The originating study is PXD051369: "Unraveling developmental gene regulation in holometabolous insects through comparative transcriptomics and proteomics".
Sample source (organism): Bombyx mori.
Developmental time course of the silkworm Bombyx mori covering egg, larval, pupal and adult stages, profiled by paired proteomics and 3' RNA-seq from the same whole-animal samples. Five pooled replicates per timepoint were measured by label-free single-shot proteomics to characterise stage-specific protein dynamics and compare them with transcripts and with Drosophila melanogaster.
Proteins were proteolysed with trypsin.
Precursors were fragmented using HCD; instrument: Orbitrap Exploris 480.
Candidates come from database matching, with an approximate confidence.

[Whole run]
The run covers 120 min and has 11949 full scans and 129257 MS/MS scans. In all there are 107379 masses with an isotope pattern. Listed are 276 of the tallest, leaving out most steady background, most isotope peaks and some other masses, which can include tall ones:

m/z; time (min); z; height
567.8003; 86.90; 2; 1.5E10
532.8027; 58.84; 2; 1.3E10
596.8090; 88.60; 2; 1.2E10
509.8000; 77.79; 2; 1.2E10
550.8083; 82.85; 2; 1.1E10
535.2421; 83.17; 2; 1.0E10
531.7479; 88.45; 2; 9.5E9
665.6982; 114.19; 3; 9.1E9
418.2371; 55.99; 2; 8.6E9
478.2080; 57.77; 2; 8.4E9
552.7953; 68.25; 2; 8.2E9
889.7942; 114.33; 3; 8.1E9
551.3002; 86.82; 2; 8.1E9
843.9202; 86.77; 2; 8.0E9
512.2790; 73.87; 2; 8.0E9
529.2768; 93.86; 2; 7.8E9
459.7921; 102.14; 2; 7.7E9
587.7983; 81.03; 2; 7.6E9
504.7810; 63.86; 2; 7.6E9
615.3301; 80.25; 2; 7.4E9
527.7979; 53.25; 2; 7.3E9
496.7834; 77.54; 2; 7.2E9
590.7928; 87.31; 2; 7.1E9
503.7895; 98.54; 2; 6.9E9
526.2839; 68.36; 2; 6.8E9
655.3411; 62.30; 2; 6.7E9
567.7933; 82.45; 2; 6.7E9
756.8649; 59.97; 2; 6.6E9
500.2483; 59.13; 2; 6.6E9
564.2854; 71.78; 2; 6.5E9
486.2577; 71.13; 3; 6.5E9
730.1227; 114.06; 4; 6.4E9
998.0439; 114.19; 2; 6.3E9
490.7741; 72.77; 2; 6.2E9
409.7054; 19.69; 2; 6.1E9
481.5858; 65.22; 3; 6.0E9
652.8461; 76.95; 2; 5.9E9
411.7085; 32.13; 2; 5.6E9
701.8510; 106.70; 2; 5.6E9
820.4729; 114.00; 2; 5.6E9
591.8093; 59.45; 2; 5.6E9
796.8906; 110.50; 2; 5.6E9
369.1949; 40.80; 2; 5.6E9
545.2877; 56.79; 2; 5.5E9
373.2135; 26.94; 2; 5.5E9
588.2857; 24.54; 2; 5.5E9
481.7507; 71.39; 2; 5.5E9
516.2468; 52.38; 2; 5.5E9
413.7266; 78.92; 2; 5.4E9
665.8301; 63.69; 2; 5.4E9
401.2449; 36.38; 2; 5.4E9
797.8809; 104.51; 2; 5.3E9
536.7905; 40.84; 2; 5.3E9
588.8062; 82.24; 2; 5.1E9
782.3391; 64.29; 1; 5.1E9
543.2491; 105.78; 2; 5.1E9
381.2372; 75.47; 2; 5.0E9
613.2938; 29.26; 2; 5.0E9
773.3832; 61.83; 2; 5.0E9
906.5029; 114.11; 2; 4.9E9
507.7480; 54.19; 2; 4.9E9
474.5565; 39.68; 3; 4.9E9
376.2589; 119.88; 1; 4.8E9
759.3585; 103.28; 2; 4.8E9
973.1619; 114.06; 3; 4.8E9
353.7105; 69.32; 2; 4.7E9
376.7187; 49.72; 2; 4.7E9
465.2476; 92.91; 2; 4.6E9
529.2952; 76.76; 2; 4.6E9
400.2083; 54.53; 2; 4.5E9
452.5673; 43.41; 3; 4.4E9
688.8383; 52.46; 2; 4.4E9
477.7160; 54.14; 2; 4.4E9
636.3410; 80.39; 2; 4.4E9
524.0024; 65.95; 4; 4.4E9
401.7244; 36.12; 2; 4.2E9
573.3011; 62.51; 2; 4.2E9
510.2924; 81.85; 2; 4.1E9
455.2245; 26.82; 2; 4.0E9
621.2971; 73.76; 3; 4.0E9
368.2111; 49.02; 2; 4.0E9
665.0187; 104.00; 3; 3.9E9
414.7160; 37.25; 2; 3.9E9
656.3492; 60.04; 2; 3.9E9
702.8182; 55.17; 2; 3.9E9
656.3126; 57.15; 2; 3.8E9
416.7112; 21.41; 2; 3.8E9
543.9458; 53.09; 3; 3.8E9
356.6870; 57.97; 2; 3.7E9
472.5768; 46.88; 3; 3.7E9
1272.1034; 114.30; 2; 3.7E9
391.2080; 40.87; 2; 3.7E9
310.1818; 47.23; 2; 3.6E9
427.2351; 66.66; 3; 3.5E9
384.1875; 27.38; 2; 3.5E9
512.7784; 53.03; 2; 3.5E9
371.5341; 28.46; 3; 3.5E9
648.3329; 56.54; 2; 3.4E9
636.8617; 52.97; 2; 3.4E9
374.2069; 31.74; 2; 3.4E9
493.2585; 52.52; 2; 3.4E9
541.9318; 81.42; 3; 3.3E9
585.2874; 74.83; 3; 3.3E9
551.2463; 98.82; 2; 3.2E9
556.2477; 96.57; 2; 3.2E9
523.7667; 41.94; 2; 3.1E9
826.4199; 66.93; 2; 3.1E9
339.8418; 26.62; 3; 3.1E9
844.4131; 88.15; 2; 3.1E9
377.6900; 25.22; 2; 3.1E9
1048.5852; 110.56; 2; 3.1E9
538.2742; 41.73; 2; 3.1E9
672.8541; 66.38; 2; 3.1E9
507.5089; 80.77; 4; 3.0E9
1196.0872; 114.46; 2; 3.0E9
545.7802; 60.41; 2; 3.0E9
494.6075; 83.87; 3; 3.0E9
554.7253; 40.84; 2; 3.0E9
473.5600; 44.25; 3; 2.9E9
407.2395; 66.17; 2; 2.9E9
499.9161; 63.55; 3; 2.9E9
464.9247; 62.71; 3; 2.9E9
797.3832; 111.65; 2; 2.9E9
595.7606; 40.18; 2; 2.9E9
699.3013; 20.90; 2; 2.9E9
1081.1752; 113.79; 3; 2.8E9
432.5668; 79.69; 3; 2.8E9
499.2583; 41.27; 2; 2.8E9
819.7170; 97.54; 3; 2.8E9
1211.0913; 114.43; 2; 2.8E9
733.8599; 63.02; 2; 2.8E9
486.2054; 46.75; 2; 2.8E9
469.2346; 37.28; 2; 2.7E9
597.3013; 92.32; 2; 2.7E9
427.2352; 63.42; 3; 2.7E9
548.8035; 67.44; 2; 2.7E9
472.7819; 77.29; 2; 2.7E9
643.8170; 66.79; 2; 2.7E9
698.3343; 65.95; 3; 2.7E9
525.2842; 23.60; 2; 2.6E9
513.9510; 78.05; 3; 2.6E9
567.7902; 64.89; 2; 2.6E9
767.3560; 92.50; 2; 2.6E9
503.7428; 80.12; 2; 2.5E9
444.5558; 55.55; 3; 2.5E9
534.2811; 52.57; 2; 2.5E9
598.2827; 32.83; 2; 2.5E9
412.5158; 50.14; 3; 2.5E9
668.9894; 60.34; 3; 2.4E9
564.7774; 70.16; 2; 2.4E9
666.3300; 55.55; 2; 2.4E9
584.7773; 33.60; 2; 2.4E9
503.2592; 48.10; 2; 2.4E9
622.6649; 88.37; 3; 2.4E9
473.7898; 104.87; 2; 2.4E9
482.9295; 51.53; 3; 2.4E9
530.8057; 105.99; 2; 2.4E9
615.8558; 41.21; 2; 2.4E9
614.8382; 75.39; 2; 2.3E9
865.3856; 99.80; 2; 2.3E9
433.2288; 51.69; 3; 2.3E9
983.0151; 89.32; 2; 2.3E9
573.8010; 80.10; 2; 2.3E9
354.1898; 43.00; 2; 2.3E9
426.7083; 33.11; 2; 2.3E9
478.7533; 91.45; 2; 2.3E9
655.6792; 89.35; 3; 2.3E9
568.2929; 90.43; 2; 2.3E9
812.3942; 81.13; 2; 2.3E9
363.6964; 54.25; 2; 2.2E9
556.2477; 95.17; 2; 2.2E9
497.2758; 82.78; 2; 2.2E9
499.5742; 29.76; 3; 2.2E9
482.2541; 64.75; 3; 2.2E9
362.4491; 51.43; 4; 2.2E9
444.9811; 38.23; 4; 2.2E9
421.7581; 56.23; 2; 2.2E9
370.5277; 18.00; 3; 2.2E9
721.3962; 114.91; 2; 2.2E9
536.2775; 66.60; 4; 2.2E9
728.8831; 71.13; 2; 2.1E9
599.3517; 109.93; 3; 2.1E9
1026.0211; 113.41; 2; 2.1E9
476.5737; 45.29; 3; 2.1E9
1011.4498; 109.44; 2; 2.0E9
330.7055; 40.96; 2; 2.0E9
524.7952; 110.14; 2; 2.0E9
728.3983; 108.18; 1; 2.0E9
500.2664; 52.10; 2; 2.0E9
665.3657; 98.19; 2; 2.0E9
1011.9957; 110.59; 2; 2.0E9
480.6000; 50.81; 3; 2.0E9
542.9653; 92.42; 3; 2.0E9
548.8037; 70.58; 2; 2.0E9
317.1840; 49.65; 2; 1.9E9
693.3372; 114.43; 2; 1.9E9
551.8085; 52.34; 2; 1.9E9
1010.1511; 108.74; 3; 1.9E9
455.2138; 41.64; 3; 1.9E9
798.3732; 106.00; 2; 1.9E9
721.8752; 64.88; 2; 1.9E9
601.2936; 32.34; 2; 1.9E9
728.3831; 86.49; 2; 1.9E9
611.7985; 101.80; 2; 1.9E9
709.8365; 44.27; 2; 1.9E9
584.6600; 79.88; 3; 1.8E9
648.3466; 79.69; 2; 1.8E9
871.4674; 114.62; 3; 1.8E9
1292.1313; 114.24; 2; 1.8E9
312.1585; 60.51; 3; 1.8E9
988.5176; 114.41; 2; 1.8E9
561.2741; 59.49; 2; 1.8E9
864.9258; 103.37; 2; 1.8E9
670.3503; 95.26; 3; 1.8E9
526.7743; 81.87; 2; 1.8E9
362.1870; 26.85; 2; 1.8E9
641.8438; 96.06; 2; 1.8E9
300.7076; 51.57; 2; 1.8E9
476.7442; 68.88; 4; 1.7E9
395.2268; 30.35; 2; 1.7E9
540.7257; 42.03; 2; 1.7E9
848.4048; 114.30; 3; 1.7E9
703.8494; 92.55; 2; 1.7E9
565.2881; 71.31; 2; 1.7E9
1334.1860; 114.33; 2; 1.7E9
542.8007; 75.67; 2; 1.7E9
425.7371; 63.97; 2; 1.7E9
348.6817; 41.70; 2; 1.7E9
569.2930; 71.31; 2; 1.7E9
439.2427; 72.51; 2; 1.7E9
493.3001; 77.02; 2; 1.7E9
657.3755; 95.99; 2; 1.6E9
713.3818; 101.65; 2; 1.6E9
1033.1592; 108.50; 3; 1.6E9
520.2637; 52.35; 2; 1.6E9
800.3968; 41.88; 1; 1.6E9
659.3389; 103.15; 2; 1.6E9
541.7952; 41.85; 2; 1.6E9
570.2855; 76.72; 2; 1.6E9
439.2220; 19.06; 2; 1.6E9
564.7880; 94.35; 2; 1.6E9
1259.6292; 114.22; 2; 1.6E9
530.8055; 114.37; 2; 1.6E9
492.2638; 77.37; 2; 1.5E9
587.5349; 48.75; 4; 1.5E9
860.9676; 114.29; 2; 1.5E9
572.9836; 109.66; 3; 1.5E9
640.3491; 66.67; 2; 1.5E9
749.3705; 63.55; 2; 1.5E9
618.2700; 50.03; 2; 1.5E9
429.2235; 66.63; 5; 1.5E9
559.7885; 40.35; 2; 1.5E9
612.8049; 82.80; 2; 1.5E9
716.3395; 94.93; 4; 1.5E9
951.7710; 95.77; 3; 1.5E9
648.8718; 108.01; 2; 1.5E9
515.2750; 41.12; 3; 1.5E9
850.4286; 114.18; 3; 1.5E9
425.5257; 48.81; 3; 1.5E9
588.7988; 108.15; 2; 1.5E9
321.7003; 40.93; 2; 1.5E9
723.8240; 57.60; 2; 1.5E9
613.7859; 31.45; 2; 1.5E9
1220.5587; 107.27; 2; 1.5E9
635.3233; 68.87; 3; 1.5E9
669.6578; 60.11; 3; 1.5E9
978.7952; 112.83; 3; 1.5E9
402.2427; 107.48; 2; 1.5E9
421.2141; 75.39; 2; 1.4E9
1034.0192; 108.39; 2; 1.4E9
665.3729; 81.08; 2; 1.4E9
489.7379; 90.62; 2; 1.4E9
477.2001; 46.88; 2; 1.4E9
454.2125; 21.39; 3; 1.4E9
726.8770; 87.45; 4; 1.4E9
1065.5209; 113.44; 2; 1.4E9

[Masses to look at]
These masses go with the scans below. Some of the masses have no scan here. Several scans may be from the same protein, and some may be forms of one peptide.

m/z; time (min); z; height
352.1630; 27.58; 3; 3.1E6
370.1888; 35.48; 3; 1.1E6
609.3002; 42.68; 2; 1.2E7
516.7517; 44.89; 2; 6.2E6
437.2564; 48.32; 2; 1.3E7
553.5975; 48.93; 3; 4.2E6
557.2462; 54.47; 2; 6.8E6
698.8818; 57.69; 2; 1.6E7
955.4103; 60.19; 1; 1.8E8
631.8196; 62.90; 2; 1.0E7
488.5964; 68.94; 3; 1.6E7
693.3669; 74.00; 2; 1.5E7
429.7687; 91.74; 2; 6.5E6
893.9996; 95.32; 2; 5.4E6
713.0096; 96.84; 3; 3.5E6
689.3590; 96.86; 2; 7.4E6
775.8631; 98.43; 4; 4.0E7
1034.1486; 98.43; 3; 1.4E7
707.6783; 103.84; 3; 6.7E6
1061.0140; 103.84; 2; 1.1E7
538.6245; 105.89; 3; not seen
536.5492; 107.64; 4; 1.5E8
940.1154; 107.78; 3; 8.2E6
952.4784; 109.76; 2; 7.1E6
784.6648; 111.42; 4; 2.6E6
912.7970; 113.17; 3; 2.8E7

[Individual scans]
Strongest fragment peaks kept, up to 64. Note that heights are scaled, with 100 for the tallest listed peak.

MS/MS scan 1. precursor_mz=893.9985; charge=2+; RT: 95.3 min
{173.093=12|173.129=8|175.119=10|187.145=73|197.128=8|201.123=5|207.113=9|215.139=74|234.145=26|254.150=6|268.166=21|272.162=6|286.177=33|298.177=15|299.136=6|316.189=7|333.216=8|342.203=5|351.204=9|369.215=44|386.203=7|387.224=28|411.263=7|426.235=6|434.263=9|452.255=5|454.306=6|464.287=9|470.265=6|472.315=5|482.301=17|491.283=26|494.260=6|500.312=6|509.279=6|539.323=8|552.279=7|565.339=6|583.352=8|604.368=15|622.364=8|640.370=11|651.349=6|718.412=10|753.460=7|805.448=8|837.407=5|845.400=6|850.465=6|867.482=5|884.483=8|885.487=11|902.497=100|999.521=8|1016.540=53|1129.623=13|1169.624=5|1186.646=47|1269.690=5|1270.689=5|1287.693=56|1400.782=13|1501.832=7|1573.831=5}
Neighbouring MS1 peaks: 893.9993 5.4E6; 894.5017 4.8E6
Matches:
1. TLATLTGLNPSNLGTVSK (near certain, 99%)
From: Uncharacterized protein (A0A8R2AGC2)
Interpreted peaks: 234.145 = y2, 333.216 = y3, 434.263 = y4, 491.283 = y5, 604.368 = y6, 718.412 = y7, 805.448 = y8, 902.497 = y9, 1016.540 = y10, 1129.623 = y11, 1186.646 = y12, 1287.693 = y13, 1400.782 = y14, 1501.832 = y15, 215.139 = b2, 286.177 = b3, 387.224 = b4, 500.312 = b5, 316.189 = y3-NH3, 884.483 = y9-H2O, 999.521 = y10-NH3, 1169.624 = y12-NH3, 1269.690 = y13-H2O, 197.128 = b2-H2O, 268.166 = b3-H2O, 369.215 = b4-H2O, 482.301 = b5-H2O, 583.352 = b6-H2O, 640.370 = b7-H2O, 187.145 = a2, 472.315 = a5, 173.093 = int AT, 173.129 = int TV-CO, 201.123 = int TV, 254.150 = int LTG-H2O, 272.162 = int LTG, 299.136 = int NPS, 386.203 = int TGLN, 1270.689 = y13-H2O iso1

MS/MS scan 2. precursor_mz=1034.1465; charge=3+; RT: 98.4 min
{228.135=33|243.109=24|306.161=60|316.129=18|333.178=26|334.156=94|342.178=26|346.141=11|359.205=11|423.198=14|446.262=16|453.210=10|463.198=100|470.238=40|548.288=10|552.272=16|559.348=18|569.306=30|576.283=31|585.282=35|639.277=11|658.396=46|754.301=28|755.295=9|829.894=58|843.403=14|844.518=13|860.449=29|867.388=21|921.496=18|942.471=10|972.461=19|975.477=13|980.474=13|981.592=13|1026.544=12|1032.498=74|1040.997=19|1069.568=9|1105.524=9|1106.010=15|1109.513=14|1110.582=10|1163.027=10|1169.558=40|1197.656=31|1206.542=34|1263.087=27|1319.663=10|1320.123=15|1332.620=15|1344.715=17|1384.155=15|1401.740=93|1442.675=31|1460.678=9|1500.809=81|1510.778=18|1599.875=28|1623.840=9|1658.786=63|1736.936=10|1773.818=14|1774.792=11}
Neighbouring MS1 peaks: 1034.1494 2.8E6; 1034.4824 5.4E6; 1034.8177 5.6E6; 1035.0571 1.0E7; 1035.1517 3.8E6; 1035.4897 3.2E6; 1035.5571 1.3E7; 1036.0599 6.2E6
Matches:
1. FWEIISDEHGIDPTGAYHGDSDLQLER (near certain, 99%)
From: Tubulin beta chain (bmtub2, Q8T8B2)
Interpreted peaks: 658.396 = y5, 860.449 = y7, 975.477 = y8, 1032.498 = y9, 1169.558 = y10, 585.282 = y10++, 1332.620 = y11, 1460.678 = y13, 1658.786 = y15, 829.894 = y15++, 1773.818 = y16, 972.461 = y18++, 1040.997 = y19++, 1163.027 = y21++, 1206.542 = y22++, 1263.087 = y23++, 1384.155 = y25++, 334.156 = b2, 463.198 = b3, 576.283 = b4, 1442.675 = b12, 306.161 = a2, 548.288 = a4, 316.129 = int WE, 423.198 = int HGID
Probable co-eluting peptide: NLNQVVGFSEHSVVLLGEK (2+), giving 228.135 = b2, 333.178 = y3, 342.178 = b3, 446.262 = y4, 470.238 = b4, 559.348 = y5, 569.306 = b5, 844.518 = y8, 1197.656 = y11, 1344.715 = y12, 1401.740 = y13, 1500.809 = y14, 1510.778 = b14, 1599.875 = y15, 1736.936 = b16

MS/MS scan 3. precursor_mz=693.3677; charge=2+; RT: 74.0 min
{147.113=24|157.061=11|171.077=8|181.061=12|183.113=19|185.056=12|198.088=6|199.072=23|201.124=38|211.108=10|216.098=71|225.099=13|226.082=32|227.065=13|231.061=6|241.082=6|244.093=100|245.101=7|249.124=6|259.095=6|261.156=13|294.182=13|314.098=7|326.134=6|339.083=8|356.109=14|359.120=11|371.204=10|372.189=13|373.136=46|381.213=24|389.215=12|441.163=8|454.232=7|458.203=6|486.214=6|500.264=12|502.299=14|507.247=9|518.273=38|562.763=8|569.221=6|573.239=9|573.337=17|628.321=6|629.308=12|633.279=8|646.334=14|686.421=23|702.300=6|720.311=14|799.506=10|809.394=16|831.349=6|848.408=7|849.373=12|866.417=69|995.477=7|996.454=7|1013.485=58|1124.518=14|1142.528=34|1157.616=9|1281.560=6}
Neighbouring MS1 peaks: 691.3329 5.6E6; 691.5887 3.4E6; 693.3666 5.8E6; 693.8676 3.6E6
Matches:
1. EVDDQILAIQNK (near certain, 99%)
From: a variant or close relative of Tubulin beta chain (bmtub2, Q8T8B2)
Interpreted peaks: 147.113 = y1, 261.156 = y2, 389.215 = y3, 502.299 = y4, 573.337 = y5, 686.421 = y6, 799.506 = y7, 1157.616 = y10, 371.204 = y3-H2O, 372.189 = y3-NH3, 211.108 = b2-H2O, 326.134 = b3-H2O, 441.163 = b4-H2O, 569.221 = b5-H2O, 201.124 = a2, 359.120 = int DDQ

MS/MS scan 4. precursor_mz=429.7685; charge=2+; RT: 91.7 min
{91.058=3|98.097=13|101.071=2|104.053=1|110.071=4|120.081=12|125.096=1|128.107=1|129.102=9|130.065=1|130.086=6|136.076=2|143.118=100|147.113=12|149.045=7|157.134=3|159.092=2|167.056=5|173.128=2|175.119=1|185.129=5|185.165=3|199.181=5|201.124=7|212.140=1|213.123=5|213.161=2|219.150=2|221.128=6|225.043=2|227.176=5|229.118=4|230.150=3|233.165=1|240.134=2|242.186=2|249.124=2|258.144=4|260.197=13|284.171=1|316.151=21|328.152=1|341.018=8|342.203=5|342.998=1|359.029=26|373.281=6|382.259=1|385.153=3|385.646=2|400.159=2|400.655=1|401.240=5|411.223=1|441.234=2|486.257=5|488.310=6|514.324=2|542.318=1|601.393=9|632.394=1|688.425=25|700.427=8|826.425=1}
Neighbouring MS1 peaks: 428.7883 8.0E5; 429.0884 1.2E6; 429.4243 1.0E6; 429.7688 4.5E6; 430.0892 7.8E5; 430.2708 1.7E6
Matches:
1. LSGVELLK (toss-up, 60%)
2. something unlisted (toss-up, 40%)
Interpreted peaks: 147.113 = y1, 260.197 = y2, 373.281 = y3, 601.393 = y5, 201.124 = b2, 258.144 = b3, 486.257 = b5, 129.102 = y1-H2O, 130.086 = y1-NH3, 242.186 = y2-H2O, 240.134 = b3-H2O, 173.128 = a2, 230.150 = a3

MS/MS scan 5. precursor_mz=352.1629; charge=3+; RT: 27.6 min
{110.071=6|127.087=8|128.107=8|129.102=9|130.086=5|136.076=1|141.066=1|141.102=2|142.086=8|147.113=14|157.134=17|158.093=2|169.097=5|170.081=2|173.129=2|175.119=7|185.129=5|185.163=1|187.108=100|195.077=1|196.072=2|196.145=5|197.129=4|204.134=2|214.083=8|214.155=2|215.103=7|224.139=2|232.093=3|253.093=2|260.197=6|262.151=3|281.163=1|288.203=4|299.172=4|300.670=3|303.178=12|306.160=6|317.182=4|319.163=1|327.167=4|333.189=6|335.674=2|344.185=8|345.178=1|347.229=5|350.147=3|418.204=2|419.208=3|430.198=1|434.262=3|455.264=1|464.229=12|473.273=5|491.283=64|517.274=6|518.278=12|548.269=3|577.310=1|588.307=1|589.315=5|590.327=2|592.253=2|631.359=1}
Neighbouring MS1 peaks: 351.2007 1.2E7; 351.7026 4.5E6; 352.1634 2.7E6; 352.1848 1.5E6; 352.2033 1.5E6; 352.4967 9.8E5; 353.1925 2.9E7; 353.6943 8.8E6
Matches:
1. PDHLGNDMR (very likely, 90%)
From: 26S proteasome regulatory subunit 7 (101744256, A0A8R1WIX3)
Interpreted peaks: 175.119 = y1, 306.160 = y2, 592.253 = y5, 350.147 = b3, 158.093 = y1-NH3, 195.077 = b2-H2O, 110.071 = Imm-H

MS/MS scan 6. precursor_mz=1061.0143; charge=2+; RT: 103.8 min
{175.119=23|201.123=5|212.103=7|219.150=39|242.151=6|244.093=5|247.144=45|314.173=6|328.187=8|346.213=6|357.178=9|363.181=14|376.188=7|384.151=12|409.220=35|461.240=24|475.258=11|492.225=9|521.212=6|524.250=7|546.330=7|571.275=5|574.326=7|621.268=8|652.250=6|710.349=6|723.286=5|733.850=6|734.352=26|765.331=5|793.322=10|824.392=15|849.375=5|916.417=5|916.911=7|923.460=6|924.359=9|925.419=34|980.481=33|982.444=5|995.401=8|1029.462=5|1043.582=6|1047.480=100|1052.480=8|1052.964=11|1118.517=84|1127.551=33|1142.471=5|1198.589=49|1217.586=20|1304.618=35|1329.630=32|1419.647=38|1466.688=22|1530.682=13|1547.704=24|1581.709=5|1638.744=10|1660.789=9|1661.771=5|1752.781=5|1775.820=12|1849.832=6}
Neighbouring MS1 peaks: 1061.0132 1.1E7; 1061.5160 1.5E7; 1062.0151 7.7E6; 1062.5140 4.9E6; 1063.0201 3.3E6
Matches:
1. FVVDLQDSVAPTDIEEGMR (near certain, 99%)
From: 26S proteasome regulatory subunit 7 (101744256, A0A8R1WIX3)
Interpreted peaks: 175.119 = y1, 363.181 = y3, 492.225 = y4, 621.268 = y5, 734.352 = y6, 849.375 = y7, 1047.480 = y9, 1118.517 = y10, 1217.586 = y11, 1304.618 = y12, 1419.647 = y13, 1547.704 = y14, 1660.789 = y15, 1775.820 = y16, 247.144 = b2, 346.213 = b3, 461.240 = b4, 574.326 = b5, 1029.462 = y9-H2O, 1530.682 = y14-NH3, 219.150 = a2, 546.330 = a5, 242.151 = int LQ, 244.093 = int QD, 314.173 = int VVD, 328.187 = int VDL, 357.178 = int DLQ

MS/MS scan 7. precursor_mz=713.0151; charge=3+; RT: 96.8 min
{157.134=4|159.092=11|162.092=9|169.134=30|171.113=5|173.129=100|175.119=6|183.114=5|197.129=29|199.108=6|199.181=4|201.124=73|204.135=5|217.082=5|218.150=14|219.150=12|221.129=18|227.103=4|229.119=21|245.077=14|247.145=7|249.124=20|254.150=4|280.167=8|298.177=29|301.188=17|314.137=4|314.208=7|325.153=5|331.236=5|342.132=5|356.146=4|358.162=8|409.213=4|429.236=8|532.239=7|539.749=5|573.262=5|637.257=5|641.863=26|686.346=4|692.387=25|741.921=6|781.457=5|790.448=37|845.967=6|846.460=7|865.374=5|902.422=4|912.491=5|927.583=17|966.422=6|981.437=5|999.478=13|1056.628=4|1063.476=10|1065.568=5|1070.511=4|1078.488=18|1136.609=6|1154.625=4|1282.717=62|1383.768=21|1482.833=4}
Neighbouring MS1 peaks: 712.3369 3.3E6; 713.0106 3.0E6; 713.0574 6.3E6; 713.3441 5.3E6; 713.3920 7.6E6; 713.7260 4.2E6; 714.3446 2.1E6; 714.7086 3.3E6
Relative to scan 6, this peptide measures about 16.01 Da heavier. Recurring here: scan 6's b2 and y1. Moved by the same mass: that scan's y7 to 865.374, y9 to 1063.476.
Matches:
1. FVVDLQDSVAPTDIEEGM(ox)R (very likely, 90%)
From: 26S proteasome regulatory subunit 7 (101744256, A0A8R1WIX3)
Interpreted peaks: 175.119 = y1, 637.257 = y5, 865.374 = y7, 966.422 = y8, 1063.476 = y9, 532.239 = y9++, 247.145 = b2, 573.262 = y5-CH4SO, 686.346 = y6-CH4SO, 902.422 = y8-CH4SO, 999.478 = y9-CH4SO, 1070.511 = y10-CH4SO, 219.150 = a2
Probable co-eluting peptide: SLLDEPVTPEEPRPFVLAK (3+), giving 201.124 = b2, 218.150 = y2, 314.208 = b3, 331.236 = y3, 429.236 = b4, 927.583 = y8, 1056.628 = y9, 1282.717 = y11, 1383.768 = y12, 1482.833 = y13

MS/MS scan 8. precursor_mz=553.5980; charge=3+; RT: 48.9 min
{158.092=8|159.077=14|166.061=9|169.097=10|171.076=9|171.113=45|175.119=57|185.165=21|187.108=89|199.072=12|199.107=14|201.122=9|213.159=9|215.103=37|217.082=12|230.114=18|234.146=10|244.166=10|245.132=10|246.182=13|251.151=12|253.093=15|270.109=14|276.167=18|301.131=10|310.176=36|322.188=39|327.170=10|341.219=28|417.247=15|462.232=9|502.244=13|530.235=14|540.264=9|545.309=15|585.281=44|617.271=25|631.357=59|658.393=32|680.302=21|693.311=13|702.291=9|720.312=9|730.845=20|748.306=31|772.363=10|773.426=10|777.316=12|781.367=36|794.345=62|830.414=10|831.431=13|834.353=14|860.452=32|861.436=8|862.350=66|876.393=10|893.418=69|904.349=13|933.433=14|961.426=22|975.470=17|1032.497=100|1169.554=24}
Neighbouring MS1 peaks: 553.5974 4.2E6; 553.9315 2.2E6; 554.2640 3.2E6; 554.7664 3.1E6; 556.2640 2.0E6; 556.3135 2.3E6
Against scan 2, the neutral mass is about 1441.65 Da lighter. Shared peaks include that scan's y5, y7, y8, y9, y10 and y10++.
Matches:
1. PTGAYHGDSDLQLER (near certain, 99%)
From: Tubulin beta chain (bmtub2, Q8T8B2)
Interpreted peaks: 175.119 = y1, 417.247 = y3, 545.309 = y4, 658.393 = y5, 773.426 = y6, 860.452 = y7, 975.470 = y8, 1032.497 = y9, 1169.554 = y10, 585.281 = y10++, 730.845 = y13++, 781.367 = y14++, 199.107 = b2, 327.170 = b4, 158.092 = y1-NH3, 772.363 = y14-H2O++, 171.113 = a2, 230.114 = int TGA

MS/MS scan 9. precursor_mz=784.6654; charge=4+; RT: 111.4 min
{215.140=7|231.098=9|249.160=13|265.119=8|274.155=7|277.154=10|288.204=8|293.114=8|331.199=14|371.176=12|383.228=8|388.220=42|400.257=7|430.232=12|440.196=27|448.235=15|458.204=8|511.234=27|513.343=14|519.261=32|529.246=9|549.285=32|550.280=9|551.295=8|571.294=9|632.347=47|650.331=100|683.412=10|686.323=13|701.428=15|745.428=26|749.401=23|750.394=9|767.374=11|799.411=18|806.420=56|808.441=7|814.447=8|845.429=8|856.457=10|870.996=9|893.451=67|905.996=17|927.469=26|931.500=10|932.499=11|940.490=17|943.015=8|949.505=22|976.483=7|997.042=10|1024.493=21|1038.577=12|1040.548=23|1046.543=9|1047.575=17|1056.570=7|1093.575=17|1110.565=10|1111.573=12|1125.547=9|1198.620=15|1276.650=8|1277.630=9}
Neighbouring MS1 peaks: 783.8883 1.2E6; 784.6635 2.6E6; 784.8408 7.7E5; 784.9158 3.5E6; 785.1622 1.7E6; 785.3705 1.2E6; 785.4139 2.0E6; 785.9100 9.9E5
Matches:
1. TLK(cam)LSTPTYGDLNHLVSLTMSGVTTC(cam)LR (likely, 70%)
2. (cam)-TLKLSTPTYGDLNHLVSLTMSGVTTC(cam)LR (long shot, 15%)
Too few site-determining ions to place the modification firmly.
From: Tubulin beta chain (bmtub2, Q8T8B2)
Interpreted peaks, taking the likeliest candidate: 288.204 = y2, 448.235 = y3, 549.285 = y4, 650.331 = y5, 749.401 = y6, 806.420 = y7, 893.451 = y8, 1024.493 = y9, 1125.547 = y10, 215.140 = b2, 400.257 = b3, 513.343 = b4, 701.428 = b6, 856.457 = b15++, 905.996 = b16++, 949.505 = b17++, 1056.570 = b19++, 383.228 = b3-NH3, 683.412 = b6-H2O, 551.295 = b10-H2O++, 940.490 = b17-H2O++, 997.042 = b18-H2O++, 1047.575 = b19-H2O++, 265.119 = int TY

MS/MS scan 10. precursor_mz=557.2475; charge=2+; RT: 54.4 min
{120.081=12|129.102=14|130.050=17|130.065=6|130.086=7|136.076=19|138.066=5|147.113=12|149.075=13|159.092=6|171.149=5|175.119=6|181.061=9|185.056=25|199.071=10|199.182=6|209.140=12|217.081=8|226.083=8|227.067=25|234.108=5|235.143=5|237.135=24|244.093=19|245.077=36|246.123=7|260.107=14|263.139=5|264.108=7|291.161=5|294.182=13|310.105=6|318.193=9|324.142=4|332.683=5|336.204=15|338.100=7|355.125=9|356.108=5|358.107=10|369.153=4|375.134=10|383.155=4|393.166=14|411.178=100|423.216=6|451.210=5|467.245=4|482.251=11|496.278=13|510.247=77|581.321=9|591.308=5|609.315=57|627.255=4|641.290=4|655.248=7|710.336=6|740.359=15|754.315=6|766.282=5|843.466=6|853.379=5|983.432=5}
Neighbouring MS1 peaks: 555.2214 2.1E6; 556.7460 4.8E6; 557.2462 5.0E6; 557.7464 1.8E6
Matches: no peptide assigned

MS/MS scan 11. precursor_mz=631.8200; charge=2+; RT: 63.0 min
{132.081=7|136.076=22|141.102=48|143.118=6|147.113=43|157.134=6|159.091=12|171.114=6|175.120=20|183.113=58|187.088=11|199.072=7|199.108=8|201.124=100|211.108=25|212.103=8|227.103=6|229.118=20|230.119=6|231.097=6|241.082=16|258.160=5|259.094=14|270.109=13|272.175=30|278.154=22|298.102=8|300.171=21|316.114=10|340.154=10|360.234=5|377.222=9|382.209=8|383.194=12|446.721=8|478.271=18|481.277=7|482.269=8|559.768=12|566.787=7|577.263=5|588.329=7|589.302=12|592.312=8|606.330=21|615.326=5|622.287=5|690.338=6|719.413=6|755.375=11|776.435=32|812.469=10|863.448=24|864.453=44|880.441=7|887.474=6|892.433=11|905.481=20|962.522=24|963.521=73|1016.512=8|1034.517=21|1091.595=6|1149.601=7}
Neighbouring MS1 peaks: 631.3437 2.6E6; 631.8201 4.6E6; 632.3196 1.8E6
Matches:
1. EVEEGIQTVMK (near certain, 99%)
From: 26S proteasome regulatory subunit 7 (101744256, A0A8R1WIX3)
Interpreted peaks: 147.113 = y1, 278.154 = y2, 377.222 = y3, 478.271 = y4, 606.330 = y5, 719.413 = y6, 776.435 = y7, 905.481 = y8, 1034.517 = y9, 229.118 = b2, 589.302 = y5-NH3, 887.474 = y8-H2O, 1016.512 = y9-H2O, 211.108 = b2-H2O, 340.154 = b3-H2O, 201.124 = a2, 298.102 = int EEG-H2O, 316.114 = int EEG

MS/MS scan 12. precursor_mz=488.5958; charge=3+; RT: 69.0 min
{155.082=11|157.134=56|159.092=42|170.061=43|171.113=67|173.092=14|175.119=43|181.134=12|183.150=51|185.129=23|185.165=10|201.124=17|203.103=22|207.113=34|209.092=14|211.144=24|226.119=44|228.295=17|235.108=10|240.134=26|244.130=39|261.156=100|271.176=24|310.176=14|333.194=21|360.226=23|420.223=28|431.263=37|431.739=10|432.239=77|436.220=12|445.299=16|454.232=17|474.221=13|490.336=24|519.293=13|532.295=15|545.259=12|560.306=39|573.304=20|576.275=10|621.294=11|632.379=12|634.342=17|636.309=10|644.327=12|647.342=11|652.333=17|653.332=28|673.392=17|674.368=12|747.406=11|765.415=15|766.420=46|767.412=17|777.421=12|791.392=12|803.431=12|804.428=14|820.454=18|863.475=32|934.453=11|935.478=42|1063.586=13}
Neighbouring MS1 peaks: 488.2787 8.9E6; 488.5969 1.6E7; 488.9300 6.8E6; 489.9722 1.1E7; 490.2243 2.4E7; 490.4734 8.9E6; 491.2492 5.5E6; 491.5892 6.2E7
Matches:
1. VATEKDFLEAVNK (near certain, 99%)
From: 26S proteasome regulatory subunit 7 (101744256, A0A8R1WIX3)
Interpreted peaks: 261.156 = y2, 360.226 = y3, 431.263 = y4, 560.306 = y5, 673.392 = y6, 820.454 = y7, 935.478 = y8, 1063.586 = y9, 532.295 = y9++, 647.342 = y11++, 171.113 = b2, 644.327 = b6, 791.392 = b7, 244.130 = y2-NH3, 803.431 = y7-NH3, 474.221 = int TEKD

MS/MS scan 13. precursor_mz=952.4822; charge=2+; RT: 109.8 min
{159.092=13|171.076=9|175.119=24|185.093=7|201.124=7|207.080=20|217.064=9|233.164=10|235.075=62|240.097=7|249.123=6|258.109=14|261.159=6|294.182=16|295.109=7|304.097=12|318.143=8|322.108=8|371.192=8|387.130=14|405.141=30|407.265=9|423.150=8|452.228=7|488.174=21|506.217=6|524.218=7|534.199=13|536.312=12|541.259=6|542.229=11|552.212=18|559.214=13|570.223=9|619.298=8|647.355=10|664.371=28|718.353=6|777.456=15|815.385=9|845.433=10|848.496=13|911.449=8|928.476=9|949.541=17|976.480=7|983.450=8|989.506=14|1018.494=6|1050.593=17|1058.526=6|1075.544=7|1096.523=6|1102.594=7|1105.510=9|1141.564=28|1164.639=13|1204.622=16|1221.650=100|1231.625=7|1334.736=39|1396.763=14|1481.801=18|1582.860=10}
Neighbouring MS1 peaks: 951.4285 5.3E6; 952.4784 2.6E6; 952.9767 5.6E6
Matches:
1. M(ox)SSTFIGNTTAIQELFK (near certain, 99%)
From: a variant or close relative of Tubulin beta chain (bmtub2, Q8T8B2)
Interpreted peaks: 294.182 = y2, 407.265 = y3, 536.312 = y4, 664.371 = y5, 777.456 = y6, 848.496 = y7, 949.541 = y8, 1050.593 = y9, 1164.639 = y10, 1221.650 = y11, 1334.736 = y12, 1481.801 = y13, 1582.860 = y14, 235.075 = b2, 322.108 = b3, 423.150 = b4, 570.223 = b5, 1204.622 = y11-NH3, 171.076 = b2-CH4SO, 217.064 = b2-H2O, 258.109 = b3-CH4SO, 304.097 = b3-H2O, 405.141 = b4-H2O, 552.212 = b5-H2O, 207.080 = a2, 542.229 = a5, 233.164 = int FI-CO, 249.123 = int TF, 261.159 = int FI, 371.192 = int IQE

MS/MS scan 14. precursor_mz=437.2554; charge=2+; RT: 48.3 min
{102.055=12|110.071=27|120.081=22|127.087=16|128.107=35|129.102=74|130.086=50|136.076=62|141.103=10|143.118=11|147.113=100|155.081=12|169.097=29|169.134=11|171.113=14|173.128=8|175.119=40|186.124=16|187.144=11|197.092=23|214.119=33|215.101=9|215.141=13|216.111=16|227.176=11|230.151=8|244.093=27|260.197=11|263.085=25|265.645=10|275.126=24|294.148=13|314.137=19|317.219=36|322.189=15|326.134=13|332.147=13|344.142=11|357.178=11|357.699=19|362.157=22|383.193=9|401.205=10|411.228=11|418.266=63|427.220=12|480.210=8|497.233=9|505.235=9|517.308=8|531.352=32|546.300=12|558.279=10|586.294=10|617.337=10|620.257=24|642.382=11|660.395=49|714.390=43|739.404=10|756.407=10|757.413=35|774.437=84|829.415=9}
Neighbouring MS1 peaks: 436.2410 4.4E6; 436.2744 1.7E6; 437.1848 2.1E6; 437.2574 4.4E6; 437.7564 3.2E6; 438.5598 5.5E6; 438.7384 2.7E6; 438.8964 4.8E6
Matches:
1. VNELTGIK (near certain, 99%)
From: 26S proteasome regulatory subunit 7 (101744256, A0A8R1WIX3)
Interpreted peaks: 147.113 = y1, 260.197 = y2, 317.219 = y3, 418.266 = y4, 531.352 = y5, 660.395 = y6, 774.437 = y7, 214.119 = b2, 129.102 = y1-H2O, 130.086 = y1-NH3, 642.382 = y6-H2O, 322.189 = y6-NH3++, 757.413 = y7-NH3, 197.092 = b2-NH3, 326.134 = b3-NH3, 186.124 = a2, 357.178 = int NEL, 401.205 = int ELTG, 102.055 = Imm-E

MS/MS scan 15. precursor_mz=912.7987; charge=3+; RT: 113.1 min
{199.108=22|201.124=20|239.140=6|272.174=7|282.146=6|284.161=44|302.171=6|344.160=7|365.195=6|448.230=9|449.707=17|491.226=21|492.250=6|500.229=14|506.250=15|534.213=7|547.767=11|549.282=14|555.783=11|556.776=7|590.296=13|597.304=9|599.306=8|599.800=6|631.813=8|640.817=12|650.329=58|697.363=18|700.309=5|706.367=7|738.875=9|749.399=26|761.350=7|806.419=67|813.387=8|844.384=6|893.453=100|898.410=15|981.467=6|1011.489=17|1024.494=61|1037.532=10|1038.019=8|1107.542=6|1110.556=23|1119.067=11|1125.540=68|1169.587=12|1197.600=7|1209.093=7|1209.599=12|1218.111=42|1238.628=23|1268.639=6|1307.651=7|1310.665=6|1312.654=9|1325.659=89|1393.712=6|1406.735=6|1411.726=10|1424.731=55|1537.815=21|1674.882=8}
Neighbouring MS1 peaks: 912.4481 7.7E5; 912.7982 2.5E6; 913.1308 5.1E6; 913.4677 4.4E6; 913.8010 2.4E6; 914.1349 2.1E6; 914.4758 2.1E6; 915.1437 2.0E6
Matches:
1. LSTPTYGDLNHLVSLTMSGVTTC(cam)LR (near certain, 99%)
From: Tubulin beta chain (bmtub2, Q8T8B2)
Interpreted peaks: 448.230 = y3, 549.282 = y4, 650.329 = y5, 749.399 = y6, 806.419 = y7, 893.453 = y8, 1024.494 = y9, 1125.540 = y10, 1238.628 = y11, 1325.659 = y12, 1424.731 = y13, 1537.815 = y14, 1674.882 = y15, 1037.532 = y19++, 1119.067 = y20++, 1169.587 = y21++, 1218.111 = y22++, 1268.639 = y23++, 201.124 = b2, 302.171 = b3, 1312.654 = b12, 1411.726 = b13, 706.367 = b13++, 1107.542 = y10-H2O, 1307.651 = y12-H2O, 1406.735 = y13-H2O, 1110.556 = y20-NH3++, 1209.093 = y22-H2O++, 1209.599 = y22-NH3++, 284.161 = b3-H2O, 1393.712 = b13-H2O, 697.363 = b13-H2O++, 199.108 = int TP, 365.195 = int LNH

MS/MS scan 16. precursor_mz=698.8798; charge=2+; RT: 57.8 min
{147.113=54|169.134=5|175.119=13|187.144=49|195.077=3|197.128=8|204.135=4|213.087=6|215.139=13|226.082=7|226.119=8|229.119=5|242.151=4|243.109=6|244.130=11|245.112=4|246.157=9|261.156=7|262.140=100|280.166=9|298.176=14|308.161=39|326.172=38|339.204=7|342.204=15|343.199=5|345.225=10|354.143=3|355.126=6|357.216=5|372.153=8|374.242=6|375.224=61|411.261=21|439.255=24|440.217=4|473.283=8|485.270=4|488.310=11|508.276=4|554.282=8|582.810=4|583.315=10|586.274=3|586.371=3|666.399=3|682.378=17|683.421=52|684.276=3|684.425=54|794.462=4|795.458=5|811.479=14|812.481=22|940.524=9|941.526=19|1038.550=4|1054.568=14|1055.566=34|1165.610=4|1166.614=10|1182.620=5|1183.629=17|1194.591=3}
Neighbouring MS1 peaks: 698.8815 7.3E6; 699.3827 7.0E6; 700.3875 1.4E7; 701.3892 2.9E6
Matches:
1. TLQNEQPLQVAR (near certain, 99%)
From: 26S proteasome regulatory subunit 7 (101744256, A0A8R1WIX3)
Interpreted peaks: 175.119 = y1, 246.157 = y2, 345.225 = y3, 473.283 = y4, 586.371 = y5, 683.421 = y6, 811.479 = y7, 940.524 = y8, 1054.568 = y9, 1182.620 = y10, 215.139 = b2, 343.199 = b3, 666.399 = y6-NH3, 794.462 = y7-NH3, 1165.610 = y10-NH3, 582.810 = y10-H2O++, 197.128 = b2-H2O, 326.172 = b3-NH3, 440.217 = b4-NH3, 187.144 = a2, 339.204 = int QPL, 354.143 = int QNE-H2O, 372.153 = int QNE

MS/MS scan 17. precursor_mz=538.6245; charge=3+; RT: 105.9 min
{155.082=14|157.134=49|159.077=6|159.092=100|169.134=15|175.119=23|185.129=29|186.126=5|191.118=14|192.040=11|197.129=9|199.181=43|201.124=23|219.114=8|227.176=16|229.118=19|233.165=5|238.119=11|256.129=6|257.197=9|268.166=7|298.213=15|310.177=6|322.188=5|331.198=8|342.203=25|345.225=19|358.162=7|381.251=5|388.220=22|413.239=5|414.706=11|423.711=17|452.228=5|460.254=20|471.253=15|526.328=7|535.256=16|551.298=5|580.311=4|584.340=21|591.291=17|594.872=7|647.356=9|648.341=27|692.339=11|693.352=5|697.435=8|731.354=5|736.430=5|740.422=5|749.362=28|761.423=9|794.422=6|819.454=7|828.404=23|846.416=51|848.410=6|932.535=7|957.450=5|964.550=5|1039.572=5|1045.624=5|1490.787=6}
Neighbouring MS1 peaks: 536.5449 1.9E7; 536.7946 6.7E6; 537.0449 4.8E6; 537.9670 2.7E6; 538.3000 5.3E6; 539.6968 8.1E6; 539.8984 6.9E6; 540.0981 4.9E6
Matches:
1. AILLDLEPGTMDAVR (near certain, 99%)
From: a variant or close relative of Tubulin beta chain (bmtub2, Q8T8B2)
Interpreted peaks: 175.119 = y1, 345.225 = y3, 460.254 = y4, 591.291 = y5, 692.339 = y6, 749.362 = y7, 846.416 = y8, 423.711 = y8++, 185.129 = b2, 298.213 = b3, 526.328 = b5, 731.354 = y7-H2O, 828.404 = y8-H2O, 414.706 = y8-H2O++, 957.450 = y9-H2O, 157.134 = a2, 238.119 = int PGT-H2O, 256.129 = int PGT, 342.203 = int LLD, 358.162 = int DLE
Probable co-eluting peptide: KKPVALLMHGLLGSADDWLLM(ox)GPSK (5+), giving 257.197 = b2, 331.198 = y3, 388.220 = y4, 535.256 = y5, 648.341 = y6, 761.423 = y7

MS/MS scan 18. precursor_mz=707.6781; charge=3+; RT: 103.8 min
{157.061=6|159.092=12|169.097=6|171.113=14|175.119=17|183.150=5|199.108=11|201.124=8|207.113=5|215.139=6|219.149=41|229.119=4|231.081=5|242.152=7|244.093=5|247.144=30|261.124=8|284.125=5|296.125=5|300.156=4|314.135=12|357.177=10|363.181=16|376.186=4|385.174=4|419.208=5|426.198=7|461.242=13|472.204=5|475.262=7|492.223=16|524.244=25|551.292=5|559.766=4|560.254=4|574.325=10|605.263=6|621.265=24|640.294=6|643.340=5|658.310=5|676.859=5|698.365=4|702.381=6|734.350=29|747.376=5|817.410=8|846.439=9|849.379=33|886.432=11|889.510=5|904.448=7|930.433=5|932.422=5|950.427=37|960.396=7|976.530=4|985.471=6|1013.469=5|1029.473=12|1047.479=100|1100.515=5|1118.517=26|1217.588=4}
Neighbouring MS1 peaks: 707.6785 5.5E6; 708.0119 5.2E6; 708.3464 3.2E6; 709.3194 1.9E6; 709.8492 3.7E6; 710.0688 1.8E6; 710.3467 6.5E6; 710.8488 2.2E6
Same neutral mass as scan 6, at another charge and at about the same time. Recurring here: that scan's y3, y4, y5, y6, y7, y9, y10 and y11.
Matches:
1. FVVDLQDSVAPTDIEEGMR (near certain, 99%)
From: 26S proteasome regulatory subunit 7 (101744256, A0A8R1WIX3)
Interpreted peaks: 175.119 = y1, 363.181 = y3, 492.223 = y4, 621.265 = y5, 734.350 = y6, 849.379 = y7, 950.427 = y8, 1047.479 = y9, 524.244 = y9++, 1118.517 = y10, 559.766 = y10++, 1217.588 = y11, 247.144 = b2, 461.242 = b4, 574.325 = b5, 702.381 = b6, 817.410 = b7, 904.448 = b8, 932.422 = y8-H2O, 1029.473 = y9-H2O, 1100.515 = y10-H2O, 886.432 = b8-H2O, 219.149 = a2, 169.097 = int AP, 171.113 = int VA, 199.108 = int PT, 201.124 = int DL-CO, 229.119 = int DL, 242.152 = int LQ, 244.093 = int QD, 296.125 = int PTD-H2O, 314.135 = int PTD, 357.177 = int DLQ, 385.174 = int APTD, 472.204 = int DLQD

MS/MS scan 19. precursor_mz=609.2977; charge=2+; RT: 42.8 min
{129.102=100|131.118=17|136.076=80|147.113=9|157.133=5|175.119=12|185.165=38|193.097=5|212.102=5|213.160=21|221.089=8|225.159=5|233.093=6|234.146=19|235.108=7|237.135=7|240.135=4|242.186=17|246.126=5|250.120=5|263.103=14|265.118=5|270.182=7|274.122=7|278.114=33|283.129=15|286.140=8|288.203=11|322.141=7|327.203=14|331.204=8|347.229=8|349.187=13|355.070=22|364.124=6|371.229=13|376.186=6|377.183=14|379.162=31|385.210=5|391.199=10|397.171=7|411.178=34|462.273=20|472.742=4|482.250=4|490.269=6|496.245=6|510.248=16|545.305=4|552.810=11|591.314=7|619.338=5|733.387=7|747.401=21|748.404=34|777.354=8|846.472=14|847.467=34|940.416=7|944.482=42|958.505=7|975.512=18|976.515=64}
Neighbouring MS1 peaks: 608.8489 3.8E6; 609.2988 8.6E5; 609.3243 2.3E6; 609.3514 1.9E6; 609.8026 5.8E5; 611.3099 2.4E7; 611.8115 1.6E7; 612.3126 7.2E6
Matches:
1. LC(cam)PNSTGAEIR (toss-up, 60%)
2. something unlisted (toss-up, 40%)
From: 26S proteasome regulatory subunit 7 (101744256, A0A8R1WIX3), if the peptide is right
Interpreted peaks: 175.119 = y1, 288.203 = y2, 545.305 = y5, 733.387 = y7, 944.482 = y9, 472.742 = y9++, 274.122 = b2, 246.126 = a2
Probable co-eluting peptide: LKEVGATTELR (2+), giving 242.186 = b2, 371.229 = b3, 619.338 = y5, 747.401 = y7, 846.472 = y8, 975.512 = y9

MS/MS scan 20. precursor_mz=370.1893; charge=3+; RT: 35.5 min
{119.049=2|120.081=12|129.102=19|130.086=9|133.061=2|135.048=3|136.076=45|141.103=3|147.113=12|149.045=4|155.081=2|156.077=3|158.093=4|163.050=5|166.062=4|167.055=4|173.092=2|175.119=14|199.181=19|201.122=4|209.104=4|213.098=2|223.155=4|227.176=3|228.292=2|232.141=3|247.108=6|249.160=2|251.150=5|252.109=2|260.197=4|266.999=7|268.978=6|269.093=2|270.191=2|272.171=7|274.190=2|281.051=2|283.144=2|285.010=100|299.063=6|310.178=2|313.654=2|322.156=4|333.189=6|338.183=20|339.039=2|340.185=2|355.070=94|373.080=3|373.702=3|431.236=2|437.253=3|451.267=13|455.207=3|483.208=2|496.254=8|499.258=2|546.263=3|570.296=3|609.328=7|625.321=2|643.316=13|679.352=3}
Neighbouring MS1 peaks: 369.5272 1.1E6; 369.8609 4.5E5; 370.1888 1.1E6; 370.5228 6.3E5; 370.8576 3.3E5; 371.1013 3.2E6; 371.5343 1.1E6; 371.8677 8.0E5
Matches:
1. QYAHIYSAR (near certain, 98%)
From: DNA polymerase delta small subunit (A0A8R1WNE9)
Interpreted peaks: 175.119 = y1, 333.189 = y3, 496.254 = y4, 609.328 = y5, 373.702 = y6++, 158.093 = y1-NH3, 483.208 = b4-NH3, 136.076 = Imm-Y

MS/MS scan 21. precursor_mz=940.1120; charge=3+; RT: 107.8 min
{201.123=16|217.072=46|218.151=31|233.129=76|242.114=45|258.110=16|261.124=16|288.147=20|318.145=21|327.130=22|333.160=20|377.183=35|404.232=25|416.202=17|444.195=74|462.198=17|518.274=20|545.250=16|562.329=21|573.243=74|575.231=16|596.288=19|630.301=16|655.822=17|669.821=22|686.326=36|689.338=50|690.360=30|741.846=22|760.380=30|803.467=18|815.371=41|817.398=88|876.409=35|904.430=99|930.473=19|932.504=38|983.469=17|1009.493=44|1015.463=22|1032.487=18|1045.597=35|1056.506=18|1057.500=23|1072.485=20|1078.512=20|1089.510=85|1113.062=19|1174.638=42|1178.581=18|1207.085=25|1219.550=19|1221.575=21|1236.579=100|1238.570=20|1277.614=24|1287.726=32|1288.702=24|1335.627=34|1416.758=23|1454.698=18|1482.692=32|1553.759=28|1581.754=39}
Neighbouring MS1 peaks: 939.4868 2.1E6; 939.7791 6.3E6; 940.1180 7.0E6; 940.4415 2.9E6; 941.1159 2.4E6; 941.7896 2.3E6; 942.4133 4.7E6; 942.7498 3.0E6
Matches:
1. SGPYGMLFRPDNFVFGQSGAGNNWAK at M+1 (near certain, 99%)
From: a variant or close relative of Tubulin beta chain (bmtub2, Q8T8B2)
Interpreted peaks: 218.151 = y2, 404.232 = y3, 518.274 = y4, 689.338 = y6, 760.380 = y7, 817.398 = y8, 904.430 = y9, 1032.487 = y10, 1089.510 = y11, 1236.579 = y12, 1056.506 = y19++, 1113.062 = y20++, 1178.581 = y21++, 1207.085 = y22++, 242.114 = b3, 462.198 = b5, 1009.493 = b9, 1221.575 = b11, 1335.627 = b12, 1482.692 = b13, 741.846 = b13++, 1581.754 = b14, 201.123 = y2-NH3, 1015.463 = y10-NH3, 1072.485 = y11-NH3, 1219.550 = y12-NH3, 575.231 = b6-H2O, 1454.698 = a13, 1553.759 = a14, 233.129 = int PY-CO, 261.124 = int PY, 318.145 = int GPY, 327.130 = int PDN

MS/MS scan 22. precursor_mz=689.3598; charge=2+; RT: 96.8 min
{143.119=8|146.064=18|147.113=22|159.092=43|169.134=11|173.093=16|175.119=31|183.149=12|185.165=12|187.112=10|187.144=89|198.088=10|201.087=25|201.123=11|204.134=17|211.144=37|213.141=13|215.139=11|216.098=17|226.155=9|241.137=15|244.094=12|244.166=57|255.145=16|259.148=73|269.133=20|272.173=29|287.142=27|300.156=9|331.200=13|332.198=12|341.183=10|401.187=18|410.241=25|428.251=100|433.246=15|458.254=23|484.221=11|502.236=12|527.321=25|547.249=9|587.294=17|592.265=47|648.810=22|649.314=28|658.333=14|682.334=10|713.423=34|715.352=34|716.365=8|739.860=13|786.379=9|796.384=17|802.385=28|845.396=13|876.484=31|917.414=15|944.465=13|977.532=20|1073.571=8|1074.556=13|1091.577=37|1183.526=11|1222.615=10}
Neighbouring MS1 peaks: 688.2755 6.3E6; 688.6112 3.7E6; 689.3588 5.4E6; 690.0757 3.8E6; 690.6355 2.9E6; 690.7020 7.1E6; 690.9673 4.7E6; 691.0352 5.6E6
Matches:
1. (ac)-IMNTYSVVPSPK (likely, 80%)
2. something unlisted (long shot, 20%)
From: Tubulin beta chain (bmtub2, Q8T8B2), if the peptide is right
Interpreted peaks: 147.113 = y1, 244.166 = y2, 331.200 = y3, 428.251 = y4, 527.321 = y5, 713.423 = y7, 876.484 = y8, 977.532 = y9, 1091.577 = y10, 1222.615 = y11, 287.142 = b2, 401.187 = b3, 502.236 = b4, 226.155 = y2-H2O, 410.241 = y4-H2O, 1073.571 = y10-H2O, 1074.556 = y10-NH3, 269.133 = b2-H2O, 484.221 = b4-H2O, 259.148 = a2

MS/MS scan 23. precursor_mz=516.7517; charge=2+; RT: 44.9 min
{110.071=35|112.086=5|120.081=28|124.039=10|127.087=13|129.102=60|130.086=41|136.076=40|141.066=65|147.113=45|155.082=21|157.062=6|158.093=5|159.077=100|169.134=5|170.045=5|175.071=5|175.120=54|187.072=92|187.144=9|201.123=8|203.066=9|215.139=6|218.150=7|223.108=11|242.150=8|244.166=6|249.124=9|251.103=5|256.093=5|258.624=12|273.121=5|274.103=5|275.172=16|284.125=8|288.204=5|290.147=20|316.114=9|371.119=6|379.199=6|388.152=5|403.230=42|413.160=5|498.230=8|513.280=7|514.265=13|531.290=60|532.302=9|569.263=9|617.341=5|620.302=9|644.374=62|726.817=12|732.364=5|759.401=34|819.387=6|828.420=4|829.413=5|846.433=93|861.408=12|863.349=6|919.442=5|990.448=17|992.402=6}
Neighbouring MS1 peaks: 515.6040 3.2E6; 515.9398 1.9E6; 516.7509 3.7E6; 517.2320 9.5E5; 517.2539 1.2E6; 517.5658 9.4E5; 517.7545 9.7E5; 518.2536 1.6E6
Matches:
1. GESDLQLDR (near certain, 99%)
From: a variant or close relative of Tubulin beta chain (bmtub2, Q8T8B2)
Interpreted peaks: 175.120 = y1, 290.147 = y2, 403.230 = y3, 531.290 = y4, 644.374 = y5, 759.401 = y6, 846.433 = y7, 187.072 = b2, 274.103 = b3, 158.093 = y1-NH3, 273.121 = y2-NH3, 513.280 = y4-H2O, 514.265 = y4-NH3, 828.420 = y7-H2O, 829.413 = y7-NH3, 256.093 = b3-H2O, 371.119 = b4-H2O, 159.077 = a2, 175.071 = int SD-CO, 203.066 = int SD, 242.150 = int LQ, 112.086 = Imm-R-NH3

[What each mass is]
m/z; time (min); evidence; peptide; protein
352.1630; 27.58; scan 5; PDHLGNDMR; 26S proteasome regulatory subunit 7 (A0A8R1WIX3)
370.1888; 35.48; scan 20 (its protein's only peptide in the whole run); QYAHIYSAR; DNA polymerase delta small subunit (A0A8R1WNE9) (rests on one peptide)
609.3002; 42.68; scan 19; LC(cam)PNSTGAEIR (uncertain); 26S proteasome regulatory subunit 7 (A0A8R1WIX3), if the peptide is right
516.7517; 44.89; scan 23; GESDLQLDR; a variant or close relative of bmtub2
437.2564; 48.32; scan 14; VNELTGIK; 26S proteasome regulatory subunit 7 (A0A8R1WIX3)
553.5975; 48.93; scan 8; PTGAYHGDSDLQLER; bmtub2
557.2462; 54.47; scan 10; unknown; -
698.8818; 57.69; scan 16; TLQNEQPLQVAR; 26S proteasome regulatory subunit 7 (A0A8R1WIX3)
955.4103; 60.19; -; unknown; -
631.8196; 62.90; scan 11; EVEEGIQTVMK; 26S proteasome regulatory subunit 7 (A0A8R1WIX3)
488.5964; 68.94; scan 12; VATEKDFLEAVNK; 26S proteasome regulatory subunit 7 (A0A8R1WIX3)
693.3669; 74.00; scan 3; EVDDQILAIQNK; a variant or close relative of bmtub2
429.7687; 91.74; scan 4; LSGVELLK (uncertain); -
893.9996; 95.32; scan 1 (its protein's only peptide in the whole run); TLATLTGLNPSNLGTVSK; Uncharacterized protein (A0A8R2AGC2) (rests on one peptide)
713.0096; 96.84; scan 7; FVVDLQDSVAPTDIEEGM(ox)R; 26S proteasome regulatory subunit 7 (A0A8R1WIX3)
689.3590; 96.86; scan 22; (ac)-IMNTYSVVPSPK (uncertain); bmtub2, if the peptide is right
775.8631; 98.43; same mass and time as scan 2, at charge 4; FWEIISDEHGIDPTGAYHGDSDLQLER; bmtub2
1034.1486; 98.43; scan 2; FWEIISDEHGIDPTGAYHGDSDLQLER; bmtub2
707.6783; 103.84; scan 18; FVVDLQDSVAPTDIEEGMR; 26S proteasome regulatory subunit 7 (A0A8R1WIX3)
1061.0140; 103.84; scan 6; FVVDLQDSVAPTDIEEGMR; 26S proteasome regulatory subunit 7 (A0A8R1WIX3)
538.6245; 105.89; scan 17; AILLDLEPGTMDAVR; a variant or close relative of bmtub2
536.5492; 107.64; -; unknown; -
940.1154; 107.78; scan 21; SGPYGMLFRPDNFVFGQSGAGNNWAK at M+1; a variant or close relative of bmtub2
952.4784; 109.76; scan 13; M(ox)SSTFIGNTTAIQELFK; a variant or close relative of bmtub2
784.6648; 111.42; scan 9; TLK(cam)LSTPTYGDLNHLVSLTMSGVTTC(cam)LR (site uncertain); bmtub2
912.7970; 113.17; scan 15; LSTPTYGDLNHLVSLTMSGVTTC(cam)LR; bmtub2

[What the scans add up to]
- Scans 2, 3, 8, 9, 13, 15, 17, 21 and 23: 9 peptides of Tubulin beta chain (bmtub2, Q8T8B2) or of its close relatives. Scan 22 may belong here too.
- Scans 5, 6, 7, 11, 12, 14, 16 and 18: 6 peptides of 26S proteasome regulatory subunit 7 (101744256, A0A8R1WIX3). These scans cover residues 2-10, 48-58, 60-67, 87-98, 122-140 and 404-416 of its 434 residues. Scan 19 may belong here too.